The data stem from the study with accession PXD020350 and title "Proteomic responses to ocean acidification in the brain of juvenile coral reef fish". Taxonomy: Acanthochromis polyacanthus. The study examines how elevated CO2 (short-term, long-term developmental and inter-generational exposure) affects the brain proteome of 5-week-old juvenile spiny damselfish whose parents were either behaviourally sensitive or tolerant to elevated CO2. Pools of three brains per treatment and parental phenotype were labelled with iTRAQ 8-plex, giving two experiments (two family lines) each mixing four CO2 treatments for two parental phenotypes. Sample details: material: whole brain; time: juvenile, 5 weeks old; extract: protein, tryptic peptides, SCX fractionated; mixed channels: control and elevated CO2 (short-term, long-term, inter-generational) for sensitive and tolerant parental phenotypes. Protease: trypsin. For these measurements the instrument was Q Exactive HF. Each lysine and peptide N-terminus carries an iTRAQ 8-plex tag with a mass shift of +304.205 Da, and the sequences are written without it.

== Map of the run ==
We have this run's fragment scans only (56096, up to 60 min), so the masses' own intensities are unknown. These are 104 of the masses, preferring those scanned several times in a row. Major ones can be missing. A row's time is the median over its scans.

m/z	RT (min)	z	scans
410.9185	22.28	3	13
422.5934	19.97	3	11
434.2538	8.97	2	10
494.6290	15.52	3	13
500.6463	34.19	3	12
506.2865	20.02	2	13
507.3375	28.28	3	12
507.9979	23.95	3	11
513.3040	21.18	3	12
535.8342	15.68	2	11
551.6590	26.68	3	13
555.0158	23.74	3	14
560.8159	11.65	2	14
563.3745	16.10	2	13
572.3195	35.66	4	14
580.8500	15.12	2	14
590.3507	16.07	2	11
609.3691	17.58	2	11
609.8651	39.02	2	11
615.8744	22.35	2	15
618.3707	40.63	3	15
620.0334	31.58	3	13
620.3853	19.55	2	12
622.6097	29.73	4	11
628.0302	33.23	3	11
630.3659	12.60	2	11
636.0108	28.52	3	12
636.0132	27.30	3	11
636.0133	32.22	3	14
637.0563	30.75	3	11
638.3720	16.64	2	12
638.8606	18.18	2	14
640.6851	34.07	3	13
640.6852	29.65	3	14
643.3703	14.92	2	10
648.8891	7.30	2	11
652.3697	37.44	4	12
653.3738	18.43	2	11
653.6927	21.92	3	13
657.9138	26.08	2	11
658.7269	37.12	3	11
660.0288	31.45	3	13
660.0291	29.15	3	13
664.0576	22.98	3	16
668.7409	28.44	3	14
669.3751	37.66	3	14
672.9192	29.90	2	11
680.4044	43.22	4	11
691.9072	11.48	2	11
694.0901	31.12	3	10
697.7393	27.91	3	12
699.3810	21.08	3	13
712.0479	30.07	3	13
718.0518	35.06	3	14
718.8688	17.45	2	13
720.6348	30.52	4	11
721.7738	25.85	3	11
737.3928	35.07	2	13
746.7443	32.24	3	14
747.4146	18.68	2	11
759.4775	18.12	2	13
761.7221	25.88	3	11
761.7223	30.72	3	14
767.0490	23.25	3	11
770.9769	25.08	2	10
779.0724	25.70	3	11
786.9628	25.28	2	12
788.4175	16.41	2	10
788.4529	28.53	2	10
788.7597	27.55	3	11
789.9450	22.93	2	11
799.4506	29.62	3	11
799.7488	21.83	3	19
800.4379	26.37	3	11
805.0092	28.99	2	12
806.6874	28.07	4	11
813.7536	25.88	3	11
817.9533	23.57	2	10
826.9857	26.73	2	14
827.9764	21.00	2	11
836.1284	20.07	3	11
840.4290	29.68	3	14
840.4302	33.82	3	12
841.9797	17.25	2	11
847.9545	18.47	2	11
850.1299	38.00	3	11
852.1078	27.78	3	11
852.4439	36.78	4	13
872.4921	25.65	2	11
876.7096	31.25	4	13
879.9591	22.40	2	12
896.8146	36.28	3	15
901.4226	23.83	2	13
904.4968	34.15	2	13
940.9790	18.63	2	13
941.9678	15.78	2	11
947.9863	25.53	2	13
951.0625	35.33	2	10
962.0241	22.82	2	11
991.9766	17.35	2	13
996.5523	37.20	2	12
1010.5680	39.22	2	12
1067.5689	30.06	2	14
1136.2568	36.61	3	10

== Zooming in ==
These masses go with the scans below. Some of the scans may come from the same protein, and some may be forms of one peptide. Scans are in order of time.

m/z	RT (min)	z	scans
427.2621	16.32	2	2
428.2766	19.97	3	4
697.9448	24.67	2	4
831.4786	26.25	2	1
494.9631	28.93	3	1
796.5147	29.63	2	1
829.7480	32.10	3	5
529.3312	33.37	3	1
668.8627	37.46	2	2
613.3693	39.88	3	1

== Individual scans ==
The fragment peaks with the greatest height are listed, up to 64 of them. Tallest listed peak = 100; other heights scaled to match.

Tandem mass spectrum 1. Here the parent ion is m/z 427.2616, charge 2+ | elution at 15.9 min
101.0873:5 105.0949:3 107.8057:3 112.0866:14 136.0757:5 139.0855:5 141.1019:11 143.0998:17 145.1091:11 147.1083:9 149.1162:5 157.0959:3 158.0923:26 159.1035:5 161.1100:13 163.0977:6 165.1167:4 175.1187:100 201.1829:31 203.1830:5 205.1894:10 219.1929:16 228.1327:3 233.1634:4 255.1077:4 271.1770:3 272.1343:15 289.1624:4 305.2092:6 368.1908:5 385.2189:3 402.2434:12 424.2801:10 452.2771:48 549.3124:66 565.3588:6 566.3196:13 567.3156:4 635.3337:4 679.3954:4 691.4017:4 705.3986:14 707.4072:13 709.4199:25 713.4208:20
Assignment: no peptide assigned

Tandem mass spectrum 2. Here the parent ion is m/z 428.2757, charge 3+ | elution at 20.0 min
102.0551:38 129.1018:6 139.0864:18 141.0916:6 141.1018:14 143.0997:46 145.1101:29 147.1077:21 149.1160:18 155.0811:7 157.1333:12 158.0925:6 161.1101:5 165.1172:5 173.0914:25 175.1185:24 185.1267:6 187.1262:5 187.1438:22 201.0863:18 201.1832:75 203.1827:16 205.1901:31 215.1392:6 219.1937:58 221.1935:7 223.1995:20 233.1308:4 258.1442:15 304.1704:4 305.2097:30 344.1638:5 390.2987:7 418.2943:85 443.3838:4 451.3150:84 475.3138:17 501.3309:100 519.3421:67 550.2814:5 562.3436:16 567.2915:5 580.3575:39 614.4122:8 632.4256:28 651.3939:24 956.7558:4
Assignment: no reliable match

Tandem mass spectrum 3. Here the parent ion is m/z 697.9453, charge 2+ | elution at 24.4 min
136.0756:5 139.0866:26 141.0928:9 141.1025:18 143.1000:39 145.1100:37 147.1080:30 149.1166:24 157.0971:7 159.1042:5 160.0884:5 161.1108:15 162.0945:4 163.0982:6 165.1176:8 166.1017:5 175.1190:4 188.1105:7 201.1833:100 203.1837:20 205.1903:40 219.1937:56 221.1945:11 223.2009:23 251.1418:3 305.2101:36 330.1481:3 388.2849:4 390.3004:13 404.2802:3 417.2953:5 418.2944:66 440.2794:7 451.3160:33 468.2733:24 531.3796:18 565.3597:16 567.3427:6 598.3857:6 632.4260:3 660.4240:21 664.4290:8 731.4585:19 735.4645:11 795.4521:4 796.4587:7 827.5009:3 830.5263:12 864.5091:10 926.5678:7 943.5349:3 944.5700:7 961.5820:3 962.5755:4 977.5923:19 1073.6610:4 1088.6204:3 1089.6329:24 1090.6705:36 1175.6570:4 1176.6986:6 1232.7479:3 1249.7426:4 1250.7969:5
Assignment: ILEAVNK
Confidence: 99%
Source protein: Nucleophosmin 1a (A0A3Q1EEZ0)
Peak assignments:
136.0756 5 ?
139.0866 26 ?
141.0928 9 ?
141.1025 18 ?
143.1000 39 ?
145.1100 37 ?
147.1080 30 ?
149.1166 24 ?
157.0971 7 ?
159.1042 5 ?
160.0884 5 ?
161.1108 15 ?
162.0945 4 ?
163.0982 6 ?
165.1176 8 ?
166.1017 5 ?
175.1190 4 ?
188.1105 7 ?
201.1833 100 ?
203.1837 20 ?
205.1903 40 ?
219.1937 56 ?
221.1945 11 ?
223.2009 23 ?
251.1418 3 ?
305.2101 36 cleaved tag
330.1481 3 ?
388.2849 4 ?
390.3004 13 a1
404.2802 3 ?
417.2953 5 ?
418.2944 66 b1
440.2794 7 ?
451.3160 33 y1
468.2733 24 ?
531.3796 18 b2
565.3597 16 y2
567.3427 6 ?
598.3857 6 ?
632.4260 3 a3
660.4240 21 b3
664.4290 8 y3
731.4585 19 b4
735.4645 11 y4
795.4521 4 ?
796.4587 7 ?
827.5009 3 ?
830.5263 12 b5
864.5091 10 y5
926.5678 7 b6-18
943.5349 3 ?
944.5700 7 b6
961.5820 3 ?
962.5755 4 ?
977.5923 19 y6
1073.6610 4 ?
1088.6204 3 ?
1089.6329 24 ?
1090.6705 36 ?
1175.6570 4 ?
1176.6986 6 ?
1232.7479 3 ?
1249.7426 4 ?
1250.7969 5 ?

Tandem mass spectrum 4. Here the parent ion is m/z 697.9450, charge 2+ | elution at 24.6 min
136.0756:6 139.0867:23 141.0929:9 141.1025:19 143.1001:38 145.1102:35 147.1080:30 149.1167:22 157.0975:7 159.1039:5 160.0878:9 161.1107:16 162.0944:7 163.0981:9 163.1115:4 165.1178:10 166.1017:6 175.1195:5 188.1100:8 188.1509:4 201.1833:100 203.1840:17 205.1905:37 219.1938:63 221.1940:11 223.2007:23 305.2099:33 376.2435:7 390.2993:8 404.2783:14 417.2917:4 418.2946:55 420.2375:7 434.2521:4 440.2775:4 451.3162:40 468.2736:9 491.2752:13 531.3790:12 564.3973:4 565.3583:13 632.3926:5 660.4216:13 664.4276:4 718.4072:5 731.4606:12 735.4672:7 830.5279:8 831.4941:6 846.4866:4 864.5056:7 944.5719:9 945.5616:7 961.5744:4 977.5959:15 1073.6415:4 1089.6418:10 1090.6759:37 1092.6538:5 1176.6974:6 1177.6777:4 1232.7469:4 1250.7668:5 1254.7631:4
Same precursor as scan 3 and at about the same time. Recurring here: that scan's b5, b6, y1, y2, y3, y4, y5 and y6.
Assignment: ILEAVNK
Confidence: 99%
Source protein: Nucleophosmin 1a (A0A3Q1EEZ0)
Peak assignments:
136.0756 6 ?
139.0867 23 ?
141.0929 9 ?
141.1025 19 ?
143.1001 38 ?
145.1102 35 ?
147.1080 30 ?
149.1167 22 ?
157.0975 7 ?
159.1039 5 ?
160.0878 9 ?
161.1107 16 ?
162.0944 7 ?
163.0981 9 ?
163.1115 4 ?
165.1178 10 ?
166.1017 6 ?
175.1195 5 ?
188.1100 8 ?
188.1509 4 ?
201.1833 100 ?
203.1840 17 ?
205.1905 37 ?
219.1938 63 ?
221.1940 11 ?
223.2007 23 ?
305.2099 33 cleaved tag
376.2435 7 ?
390.2993 8 a1
404.2783 14 ?
417.2917 4 ?
418.2946 55 b1
420.2375 7 ?
434.2521 4 ?
440.2775 4 ?
451.3162 40 y1
468.2736 9 ?
491.2752 13 ?
531.3790 12 b2
564.3973 4 ?
565.3583 13 y2
632.3926 5 ?
660.4216 13 b3
664.4276 4 y3
718.4072 5 ?
731.4606 12 b4
735.4672 7 y4
830.5279 8 b5
831.4941 6 ?
846.4866 4 y5-18
864.5056 7 y5
944.5719 9 b6
945.5616 7 ?
961.5744 4 ?
977.5959 15 y6
1073.6415 4 ?
1089.6418 10 ?
1090.6759 37 ?
1092.6538 5 ?
1176.6974 6 ?
1177.6777 4 ?
1232.7469 4 ?
1250.7668 5 ?
1254.7631 4 ?

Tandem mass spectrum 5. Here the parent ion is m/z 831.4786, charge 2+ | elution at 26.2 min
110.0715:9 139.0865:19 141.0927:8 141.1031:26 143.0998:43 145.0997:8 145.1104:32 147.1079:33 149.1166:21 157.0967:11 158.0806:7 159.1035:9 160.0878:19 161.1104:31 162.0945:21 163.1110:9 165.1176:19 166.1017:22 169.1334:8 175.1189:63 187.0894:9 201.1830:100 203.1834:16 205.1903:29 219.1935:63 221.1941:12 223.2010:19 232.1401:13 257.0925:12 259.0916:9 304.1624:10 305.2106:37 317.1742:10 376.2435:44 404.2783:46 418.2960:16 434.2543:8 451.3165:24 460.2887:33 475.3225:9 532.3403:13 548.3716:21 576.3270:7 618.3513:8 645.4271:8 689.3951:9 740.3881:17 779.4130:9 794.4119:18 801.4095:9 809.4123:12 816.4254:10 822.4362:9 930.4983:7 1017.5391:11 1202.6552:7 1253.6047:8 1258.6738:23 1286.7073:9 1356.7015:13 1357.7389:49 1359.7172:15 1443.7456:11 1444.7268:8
Assignment: VGALSGGAAVDTALR
Confidence: 90%
Source protein: Histone deacetylase (A0A3Q1FWF6)
Peak assignments:
110.0715 9 ?
139.0865 19 ?
141.0927 8 ?
141.1031 26 ?
143.0998 43 ?
145.0997 8 ?
145.1104 32 ?
147.1079 33 ?
149.1166 21 ?
157.0967 11 ?
158.0806 7 ?
159.1035 9 ?
160.0878 19 ?
161.1104 31 ?
162.0945 21 ?
163.1110 9 ?
165.1176 19 ?
166.1017 22 ?
169.1334 8 ?
175.1189 63 y1
187.0894 9 ?
201.1830 100 ?
203.1834 16 ?
205.1903 29 ?
219.1935 63 ?
221.1941 12 ?
223.2010 19 ?
232.1401 13 ?
257.0925 12 ?
259.0916 9 ?
304.1624 10 ?
305.2106 37 cleaved tag
317.1742 10 ?
376.2435 44 ?
404.2783 46 b1
418.2960 16 ?
434.2543 8 ?
451.3165 24 ?
460.2887 33 y4
475.3225 9 ?
532.3403 13 b3
548.3716 21 ?
576.3270 7 ?
618.3513 8 ?
645.4271 8 b4
689.3951 9 ?
740.3881 17 ?
779.4130 9 ?
794.4119 18 ?
801.4095 9 ?
809.4123 12 ?
816.4254 10 ?
822.4362 9 ?
930.4983 7 y10
1017.5391 11 y11
1202.6552 7 b11
1253.6047 8 ?
1258.6738 23 y14
1286.7073 9 ?
1356.7015 13 ?
1357.7389 49 ?
1359.7172 15 ?
1443.7456 11 ?
1444.7268 8 ?

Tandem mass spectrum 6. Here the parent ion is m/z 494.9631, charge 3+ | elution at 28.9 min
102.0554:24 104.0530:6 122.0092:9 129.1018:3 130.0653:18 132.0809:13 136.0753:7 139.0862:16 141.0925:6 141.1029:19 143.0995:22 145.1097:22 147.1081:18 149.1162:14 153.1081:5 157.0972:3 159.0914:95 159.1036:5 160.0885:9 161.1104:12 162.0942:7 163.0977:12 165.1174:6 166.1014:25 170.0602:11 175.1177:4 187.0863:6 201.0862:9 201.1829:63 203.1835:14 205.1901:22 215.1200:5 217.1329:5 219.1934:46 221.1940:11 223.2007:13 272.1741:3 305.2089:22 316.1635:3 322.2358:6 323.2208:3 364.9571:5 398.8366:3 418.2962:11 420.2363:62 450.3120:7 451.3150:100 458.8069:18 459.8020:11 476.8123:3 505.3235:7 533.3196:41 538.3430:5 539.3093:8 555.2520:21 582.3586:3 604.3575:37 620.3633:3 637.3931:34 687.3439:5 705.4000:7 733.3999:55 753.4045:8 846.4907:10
Assignment: DIAELWK
Confidence: 99%
Source protein: Nucleophosmin 1a (A0A3Q1EEZ0)
Peak assignments:
102.0554 24 immonium E
104.0530 6 ?
122.0092 9 ?
129.1018 3 ?
130.0653 18 ?
132.0809 13 ?
136.0753 7 ?
139.0862 16 ?
141.0925 6 ?
141.1029 19 ?
143.0995 22 ?
145.1097 22 ?
147.1081 18 ?
149.1162 14 ?
153.1081 5 ?
157.0972 3 ?
159.0914 95 immonium W
159.1036 5 ?
160.0885 9 ?
161.1104 12 ?
162.0942 7 ?
163.0977 12 ?
165.1174 6 ?
166.1014 25 ?
170.0602 11 ?
175.1177 4 ?
187.0863 6 ?
201.0862 9 internal-AE
201.1829 63 ?
203.1835 14 ?
205.1901 22 ?
215.1200 5 ?
217.1329 5 ?
219.1934 46 ?
221.1940 11 ?
223.2007 13 ?
272.1741 3 ?
305.2089 22 cleaved tag
316.1635 3 ?
322.2358 6 ?
323.2208 3 ?
364.9571 5 ?
398.8366 3 ?
418.2962 11 ?
420.2363 62 b1
450.3120 7 ?
451.3150 100 y1
458.8069 18 ?
459.8020 11 ?
476.8123 3 ?
505.3235 7 a2
533.3196 41 b2
538.3430 5 ?
539.3093 8 ?
555.2520 21 ?
582.3586 3 ?
604.3575 37 b3
620.3633 3 y2-17
637.3931 34 y2
687.3439 5 ?
705.4000 7 a4
733.3999 55 b4
753.4045 8 ?
846.4907 10 ?

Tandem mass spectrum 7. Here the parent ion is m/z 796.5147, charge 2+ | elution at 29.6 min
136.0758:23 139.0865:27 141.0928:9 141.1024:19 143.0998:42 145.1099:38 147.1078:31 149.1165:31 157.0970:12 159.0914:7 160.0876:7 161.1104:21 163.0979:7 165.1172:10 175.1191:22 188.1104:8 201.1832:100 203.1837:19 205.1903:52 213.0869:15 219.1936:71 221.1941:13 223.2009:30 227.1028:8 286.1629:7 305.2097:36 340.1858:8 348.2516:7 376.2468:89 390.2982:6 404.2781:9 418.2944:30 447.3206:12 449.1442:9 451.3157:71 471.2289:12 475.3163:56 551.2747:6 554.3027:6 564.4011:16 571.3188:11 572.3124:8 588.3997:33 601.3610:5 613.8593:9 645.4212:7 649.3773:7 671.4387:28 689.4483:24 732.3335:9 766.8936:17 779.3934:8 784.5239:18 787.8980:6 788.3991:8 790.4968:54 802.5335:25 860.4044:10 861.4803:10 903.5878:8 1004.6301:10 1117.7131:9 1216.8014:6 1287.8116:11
Assignment: AVLTLPEIK
Confidence: 99%
Source protein: Nucleophosmin 1a (A0A3Q1EEZ0)
Peak assignments:
136.0758 23 ?
139.0865 27 ?
141.0928 9 ?
141.1024 19 ?
143.0998 42 ?
145.1099 38 ?
147.1078 31 ?
149.1165 31 ?
157.0970 12 ?
159.0914 7 ?
160.0876 7 ?
161.1104 21 ?
163.0979 7 ?
165.1172 10 ?
175.1191 22 ?
188.1104 8 ?
201.1832 100 ?
203.1837 19 ?
205.1903 52 ?
213.0869 15 ?
219.1936 71 ?
221.1941 13 ?
223.2009 30 ?
227.1028 8 ?
286.1629 7 ?
305.2097 36 cleaved tag
340.1858 8 internal-LPE
348.2516 7 a1
376.2468 89 b1
390.2982 6 ?
404.2781 9 ?
418.2944 30 ?
447.3206 12 a2
449.1442 9 ?
451.3157 71 y1
471.2289 12 ?
475.3163 56 b2
551.2747 6 ?
554.3027 6 ?
564.4011 16 y2
571.3188 11 ?
572.3124 8 ?
588.3997 33 b3
601.3610 5 ?
613.8593 9 ?
645.4212 7 ?
649.3773 7 ?
671.4387 28 b4-18
689.4483 24 b4
732.3335 9 ?
766.8936 17 ?
779.3934 8 ?
784.5239 18 b5-18
787.8980 6 ?
788.3991 8 ?
790.4968 54 y4
802.5335 25 b5
860.4044 10 ?
861.4803 10 ?
903.5878 8 y5
1004.6301 10 y6
1117.7131 9 y7
1216.8014 6 ?
1287.8116 11 ?

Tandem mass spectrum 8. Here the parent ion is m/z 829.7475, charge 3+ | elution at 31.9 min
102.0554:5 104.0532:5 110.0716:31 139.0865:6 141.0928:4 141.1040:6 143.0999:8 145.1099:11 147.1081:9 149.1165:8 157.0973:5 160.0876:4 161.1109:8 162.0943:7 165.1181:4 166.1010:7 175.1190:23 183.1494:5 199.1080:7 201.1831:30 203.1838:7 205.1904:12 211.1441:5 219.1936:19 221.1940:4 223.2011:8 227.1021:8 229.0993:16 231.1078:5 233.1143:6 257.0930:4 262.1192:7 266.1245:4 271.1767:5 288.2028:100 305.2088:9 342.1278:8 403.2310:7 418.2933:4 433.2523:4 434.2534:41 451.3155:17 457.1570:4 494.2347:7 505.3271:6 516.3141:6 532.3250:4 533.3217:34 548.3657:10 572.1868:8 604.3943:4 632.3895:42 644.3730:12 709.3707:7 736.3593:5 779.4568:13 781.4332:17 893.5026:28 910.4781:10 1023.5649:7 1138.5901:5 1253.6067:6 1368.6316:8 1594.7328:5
Assignment: EVVFNPEDDDLEHQLDLR
Confidence: 99%
Source protein: Nucleophosmin 1a (A0A3Q1EEZ0)
Peak assignments:
102.0554 5 immonium E
104.0532 5 ?
110.0716 31 immonium H
139.0865 6 ?
141.0928 4 ?
141.1040 6 ?
143.0999 8 ?
145.1099 11 ?
147.1081 9 ?
149.1165 8 ?
157.0973 5 ?
160.0876 4 ?
161.1109 8 ?
162.0943 7 ?
165.1181 4 ?
166.1010 7 ?
175.1190 23 y1
183.1494 5 ?
199.1080 7 internal-PE-28
201.1831 30 ?
203.1838 7 ?
205.1904 12 ?
211.1441 5 ?
219.1936 19 ?
221.1940 4 ?
223.2011 8 ?
227.1021 8 internal-PE
229.0993 16 ?
231.1078 5 ?
233.1143 6 ?
257.0930 4 ?
262.1192 7 internal-FN
266.1245 4 internal-HQ
271.1767 5 y2-17
288.2028 100 y2
305.2088 9 ?
342.1278 8 internal-PED
403.2310 7 y3
418.2933 4 ?
433.2523 4 ?
434.2534 41 b1
451.3155 17 ?
457.1570 4 internal-PEDD
494.2347 7 internal-HQLD
505.3271 6 a2
516.3141 6 y4
532.3250 4 ?
533.3217 34 b2
548.3657 10 ?
572.1868 8 internal-PEDDD
604.3943 4 a3
632.3895 42 b3
644.3730 12 y5
709.3707 7 ?
736.3593 5 ?
779.4568 13 b4
781.4332 17 y6
893.5026 28 b5
910.4781 10 y7
1023.5649 7 y8
1138.5901 5 y9
1253.6067 6 y10
1368.6316 8 y11
1594.7328 5 y13

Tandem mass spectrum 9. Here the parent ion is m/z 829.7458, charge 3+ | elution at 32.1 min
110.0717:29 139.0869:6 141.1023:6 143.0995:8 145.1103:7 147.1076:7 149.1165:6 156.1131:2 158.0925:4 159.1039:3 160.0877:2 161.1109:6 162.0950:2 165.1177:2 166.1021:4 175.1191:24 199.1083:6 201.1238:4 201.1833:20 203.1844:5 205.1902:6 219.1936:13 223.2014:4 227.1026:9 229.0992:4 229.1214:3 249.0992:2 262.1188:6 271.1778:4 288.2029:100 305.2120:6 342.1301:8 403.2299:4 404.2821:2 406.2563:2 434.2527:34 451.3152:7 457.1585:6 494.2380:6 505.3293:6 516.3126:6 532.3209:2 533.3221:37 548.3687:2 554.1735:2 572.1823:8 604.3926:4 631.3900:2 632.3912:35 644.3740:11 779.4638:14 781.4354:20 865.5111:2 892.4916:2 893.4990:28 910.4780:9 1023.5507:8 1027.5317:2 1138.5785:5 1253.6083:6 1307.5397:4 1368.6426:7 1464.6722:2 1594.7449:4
Same precursor as scan 8 and at about the same time. Shared peaks include that scan's y5, y6, y7, y8, y9, y10, y11 and y13.
Assignment: EVVFNPEDDDLEHQLDLR
Confidence: 99%
Source protein: Nucleophosmin 1a (A0A3Q1EEZ0)
Peak assignments:
110.0717 29 immonium H
139.0869 6 ?
141.1023 6 ?
143.0995 8 ?
145.1103 7 ?
147.1076 7 ?
149.1165 6 ?
156.1131 2 ?
158.0925 4 y1-17
159.1039 3 ?
160.0877 2 ?
161.1109 6 ?
162.0950 2 ?
165.1177 2 ?
166.1021 4 ?
175.1191 24 y1
199.1083 6 internal-PE-28
201.1238 4 ?
201.1833 20 ?
203.1844 5 ?
205.1902 6 ?
219.1936 13 ?
223.2014 4 ?
227.1026 9 internal-PE
229.0992 4 ?
229.1214 3 ?
249.0992 2 ?
262.1188 6 internal-FN
271.1778 4 y2-17
288.2029 100 y2
305.2120 6 cleaved tag
342.1301 8 internal-PED
403.2299 4 y3
404.2821 2 ?
406.2563 2 a1
434.2527 34 b1
451.3152 7 ?
457.1585 6 internal-PEDD
494.2380 6 internal-HQLD
505.3293 6 a2
516.3126 6 y4
532.3209 2 ?
533.3221 37 b2
548.3687 2 ?
554.1735 2 ?
572.1823 8 internal-PEDDD
604.3926 4 a3
631.3900 2 ?
632.3912 35 b3
644.3740 11 y5
779.4638 14 b4
781.4354 20 y6
865.5111 2 a5
892.4916 2 ?
893.4990 28 b5
910.4780 9 y7
1023.5507 8 y8
1027.5317 2 ?
1138.5785 5 y9
1253.6083 6 y10
1307.5397 4 ?
1368.6426 7 y11
1464.6722 2 b10
1594.7449 4 y13

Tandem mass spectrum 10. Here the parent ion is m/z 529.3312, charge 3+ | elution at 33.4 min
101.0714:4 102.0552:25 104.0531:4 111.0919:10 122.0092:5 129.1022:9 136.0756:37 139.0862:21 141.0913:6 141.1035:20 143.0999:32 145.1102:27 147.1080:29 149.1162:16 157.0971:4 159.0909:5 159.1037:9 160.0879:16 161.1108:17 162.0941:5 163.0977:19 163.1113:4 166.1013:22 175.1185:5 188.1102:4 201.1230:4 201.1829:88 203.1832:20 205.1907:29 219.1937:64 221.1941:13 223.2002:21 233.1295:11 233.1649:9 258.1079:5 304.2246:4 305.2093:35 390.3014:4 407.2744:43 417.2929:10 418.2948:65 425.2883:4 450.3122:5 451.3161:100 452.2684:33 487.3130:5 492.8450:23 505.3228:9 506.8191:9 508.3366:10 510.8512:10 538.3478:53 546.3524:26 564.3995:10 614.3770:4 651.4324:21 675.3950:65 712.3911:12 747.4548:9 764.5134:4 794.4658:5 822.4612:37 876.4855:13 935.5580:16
Assignment: LQEFLLSK
Confidence: 99%
Source protein: Histone deacetylase (A0A3Q1FWF6)
Peak assignments:
101.0714 4 immonium Q
102.0552 25 immonium E
104.0531 4 ?
111.0919 10 ?
122.0092 5 ?
129.1022 9 ?
136.0756 37 ?
139.0862 21 ?
141.0913 6 ?
141.1035 20 ?
143.0999 32 ?
145.1102 27 ?
147.1080 29 ?
149.1162 16 ?
157.0971 4 ?
159.0909 5 ?
159.1037 9 ?
160.0879 16 ?
161.1108 17 ?
162.0941 5 ?
163.0977 19 ?
163.1113 4 ?
166.1013 22 ?
175.1185 5 ?
188.1102 4 ?
201.1230 4 ?
201.1829 88 ?
203.1832 20 ?
205.1907 29 ?
219.1937 64 ?
221.1941 13 ?
223.2002 21 ?
233.1295 11 ?
233.1649 9 ?
258.1079 5 ?
304.2246 4 ?
305.2093 35 cleaved tag
390.3014 4 a1
407.2744 43 ?
417.2929 10 ?
418.2948 65 b1
425.2883 4 ?
450.3122 5 ?
451.3161 100 y1
452.2684 33 ?
487.3130 5 ?
492.8450 23 ?
505.3228 9 ?
506.8191 9 ?
508.3366 10 ?
510.8512 10 ?
538.3478 53 y2
546.3524 26 b2
564.3995 10 ?
614.3770 4 ?
651.4324 21 y3
675.3950 65 b3
712.3911 12 ?
747.4548 9 ?
764.5134 4 y4
794.4658 5 a4
822.4612 37 b4
876.4855 13 ?
935.5580 16 ?

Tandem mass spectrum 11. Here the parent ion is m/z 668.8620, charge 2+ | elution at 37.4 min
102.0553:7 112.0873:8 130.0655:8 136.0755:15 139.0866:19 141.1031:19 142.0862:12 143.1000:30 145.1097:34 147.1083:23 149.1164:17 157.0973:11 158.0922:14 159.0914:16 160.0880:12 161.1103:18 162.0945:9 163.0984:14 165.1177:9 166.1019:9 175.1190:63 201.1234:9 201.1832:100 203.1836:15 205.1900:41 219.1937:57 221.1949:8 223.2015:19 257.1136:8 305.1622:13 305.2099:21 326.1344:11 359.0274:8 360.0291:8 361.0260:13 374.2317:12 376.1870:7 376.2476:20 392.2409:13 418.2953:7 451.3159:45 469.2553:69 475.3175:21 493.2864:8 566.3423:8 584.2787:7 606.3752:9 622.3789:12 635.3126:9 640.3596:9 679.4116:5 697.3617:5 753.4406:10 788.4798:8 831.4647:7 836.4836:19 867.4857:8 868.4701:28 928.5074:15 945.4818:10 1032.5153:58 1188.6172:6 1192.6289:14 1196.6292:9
Assignment: STFLDFFR
Confidence: 99%
Source protein: Alanine--tRNA ligase (AARS, A0A3Q1F7S8)
Peak assignments:
102.0553 7 ?
112.0873 8 immonium R-17
130.0655 8 ?
136.0755 15 ?
139.0866 19 ?
141.1031 19 ?
142.0862 12 ?
143.1000 30 ?
145.1097 34 ?
147.1083 23 ?
149.1164 17 ?
157.0973 11 ?
158.0922 14 y1-17
159.0914 16 ?
160.0880 12 ?
161.1103 18 ?
162.0945 9 ?
163.0984 14 ?
165.1177 9 ?
166.1019 9 ?
175.1190 63 y1
201.1234 9 ?
201.1832 100 ?
203.1836 15 ?
205.1900 41 ?
219.1937 57 ?
221.1949 8 ?
223.2015 19 ?
257.1136 8 ?
305.1622 13 y2-17
305.2099 21 cleaved tag
326.1344 11 ?
359.0274 8 ?
360.0291 8 ?
361.0260 13 ?
374.2317 12 ?
376.1870 7 internal-FLD
376.2476 20 ?
392.2409 13 b1
418.2953 7 ?
451.3159 45 ?
469.2553 69 y3
475.3175 21 ?
493.2864 8 b2
566.3423 8 ?
584.2787 7 y4
606.3752 9 ?
622.3789 12 ?
635.3126 9 ?
640.3596 9 b3
679.4116 5 ?
697.3617 5 y5
753.4406 10 b4
788.4798 8 ?
831.4647 7 ?
836.4836 19 ?
867.4857 8 ?
868.4701 28 b5
928.5074 15 ?
945.4818 10 y7
1032.5153 58 ?
1188.6172 6 ?
1192.6289 14 ?
1196.6292 9 ?

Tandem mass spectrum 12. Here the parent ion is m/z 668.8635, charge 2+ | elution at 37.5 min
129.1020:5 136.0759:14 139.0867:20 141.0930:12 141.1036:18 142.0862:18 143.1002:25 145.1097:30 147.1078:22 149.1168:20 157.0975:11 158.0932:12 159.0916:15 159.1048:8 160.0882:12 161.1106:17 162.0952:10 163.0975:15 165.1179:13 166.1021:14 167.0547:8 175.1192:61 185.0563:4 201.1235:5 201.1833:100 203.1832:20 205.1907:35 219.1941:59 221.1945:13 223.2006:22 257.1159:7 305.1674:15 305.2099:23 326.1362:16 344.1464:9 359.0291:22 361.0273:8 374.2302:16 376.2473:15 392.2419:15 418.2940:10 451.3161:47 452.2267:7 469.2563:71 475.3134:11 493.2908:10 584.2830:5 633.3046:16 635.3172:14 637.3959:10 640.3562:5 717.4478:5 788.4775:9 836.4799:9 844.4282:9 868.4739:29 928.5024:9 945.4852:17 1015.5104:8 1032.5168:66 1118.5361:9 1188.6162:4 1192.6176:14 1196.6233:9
Same precursor as scan 11 and at about the same time. The peaks in common include scan 11's b1, b2, b3, b5, y1, y3, y4 and y7.
Assignment: STFLDFFR
Confidence: 99%
Source protein: Alanine--tRNA ligase (AARS, A0A3Q1F7S8)
Peak assignments:
129.1020 5 ?
136.0759 14 ?
139.0867 20 ?
141.0930 12 ?
141.1036 18 ?
142.0862 18 ?
143.1002 25 ?
145.1097 30 ?
147.1078 22 ?
149.1168 20 ?
157.0975 11 ?
158.0932 12 y1-17
159.0916 15 ?
159.1048 8 ?
160.0882 12 ?
161.1106 17 ?
162.0952 10 ?
163.0975 15 ?
165.1179 13 ?
166.1021 14 ?
167.0547 8 ?
175.1192 61 y1
185.0563 4 ?
201.1235 5 ?
201.1833 100 ?
203.1832 20 ?
205.1907 35 ?
219.1941 59 ?
221.1945 13 ?
223.2006 22 ?
257.1159 7 ?
305.1674 15 ?
305.2099 23 ?
326.1362 16 ?
344.1464 9 ?
359.0291 22 ?
361.0273 8 ?
374.2302 16 ?
376.2473 15 ?
392.2419 15 b1
418.2940 10 ?
451.3161 47 ?
452.2267 7 y3-17
469.2563 71 y3
475.3134 11 ?
493.2908 10 b2
584.2830 5 y4
633.3046 16 ?
635.3172 14 ?
637.3959 10 ?
640.3562 5 b3
717.4478 5 ?
788.4775 9 ?
836.4799 9 ?
844.4282 9 y6
868.4739 29 b5
928.5024 9 ?
945.4852 17 y7
1015.5104 8 ?
1032.5168 66 ?
1118.5361 9 ?
1188.6162 4 ?
1192.6176 14 ?
1196.6233 9 ?

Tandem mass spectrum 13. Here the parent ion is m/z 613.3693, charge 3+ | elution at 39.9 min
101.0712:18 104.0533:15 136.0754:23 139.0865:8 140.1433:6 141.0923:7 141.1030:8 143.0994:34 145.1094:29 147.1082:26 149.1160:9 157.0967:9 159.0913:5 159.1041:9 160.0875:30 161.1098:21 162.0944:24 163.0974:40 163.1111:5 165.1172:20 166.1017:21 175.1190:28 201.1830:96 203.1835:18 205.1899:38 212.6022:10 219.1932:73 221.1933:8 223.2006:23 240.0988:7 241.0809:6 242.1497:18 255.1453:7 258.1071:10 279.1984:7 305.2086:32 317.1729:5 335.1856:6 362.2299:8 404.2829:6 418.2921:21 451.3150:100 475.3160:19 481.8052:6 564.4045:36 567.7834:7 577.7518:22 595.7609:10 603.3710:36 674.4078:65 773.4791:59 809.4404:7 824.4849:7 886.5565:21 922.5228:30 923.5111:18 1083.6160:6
Assignment: GLQAVIQEMLK
Confidence: 99%
Source protein: Pyroglutamyl-peptidase I (A0A3Q1GXG0)
Peak assignments:
101.0712 18 immonium Q
104.0533 15 immonium M
136.0754 23 ?
139.0865 8 ?
140.1433 6 ?
141.0923 7 ?
141.1030 8 ?
143.0994 34 ?
145.1094 29 ?
147.1082 26 ?
149.1160 9 ?
157.0967 9 ?
159.0913 5 ?
159.1041 9 ?
160.0875 30 ?
161.1098 21 ?
162.0944 24 ?
163.0974 40 ?
163.1111 5 ?
165.1172 20 ?
166.1017 21 ?
175.1190 28 ?
201.1830 96 ?
203.1835 18 ?
205.1899 38 ?
212.6022 10 ?
219.1932 73 ?
221.1933 8 ?
223.2006 23 ?
240.0988 7 ?
241.0809 6 ?
242.1497 18 ?
255.1453 7 ?
258.1071 10 ?
279.1984 7 ?
305.2086 32 cleaved tag
317.1729 5 ?
335.1856 6 ?
362.2299 8 b1
404.2829 6 ?
418.2921 21 ?
451.3150 100 y1
475.3160 19 b2
481.8052 6 ?
564.4045 36 y2
567.7834 7 ?
577.7518 22 ?
595.7609 10 ?
603.3710 36 b3
674.4078 65 b4
773.4791 59 b5
809.4404 7 ?
824.4849 7 y4
886.5565 21 b6
922.5228 30 ?
923.5111 18 ?
1083.6160 6 ?

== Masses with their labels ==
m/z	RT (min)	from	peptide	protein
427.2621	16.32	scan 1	unlabelled	-
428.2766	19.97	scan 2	unlabelled	-
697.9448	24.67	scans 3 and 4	ILEAVNK	Nucleophosmin 1a (A0A3Q1EEZ0)
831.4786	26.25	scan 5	VGALSGGAAVDTALR	Histone deacetylase (A0A3Q1FWF6)
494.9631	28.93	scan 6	DIAELWK	Nucleophosmin 1a (A0A3Q1EEZ0)
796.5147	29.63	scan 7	AVLTLPEIK	Nucleophosmin 1a (A0A3Q1EEZ0)
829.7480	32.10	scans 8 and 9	EVVFNPEDDDLEHQLDLR	Nucleophosmin 1a (A0A3Q1EEZ0)
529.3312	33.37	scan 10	LQEFLLSK	Histone deacetylase (A0A3Q1FWF6)
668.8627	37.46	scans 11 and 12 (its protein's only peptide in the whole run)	STFLDFFR	AARS (rests on one peptide)
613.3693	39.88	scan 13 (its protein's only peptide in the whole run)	GLQAVIQEMLK	Pyroglutamyl-peptidase I (A0A3Q1GXG0) (rests on one peptide)

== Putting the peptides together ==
- Scans 3, 4, 6, 7, 8 and 9: 4 peptides of Nucleophosmin 1a (A0A3Q1EEZ0). These scans cover residues 25-42, 241-249, 252-258 and 284-290 of its 299 residues.
- Scans 5 and 10: 2 peptides of Histone deacetylase (A0A3Q1FWF6). These scans cover residues 104-118 and 224-231 of its 1136 residues.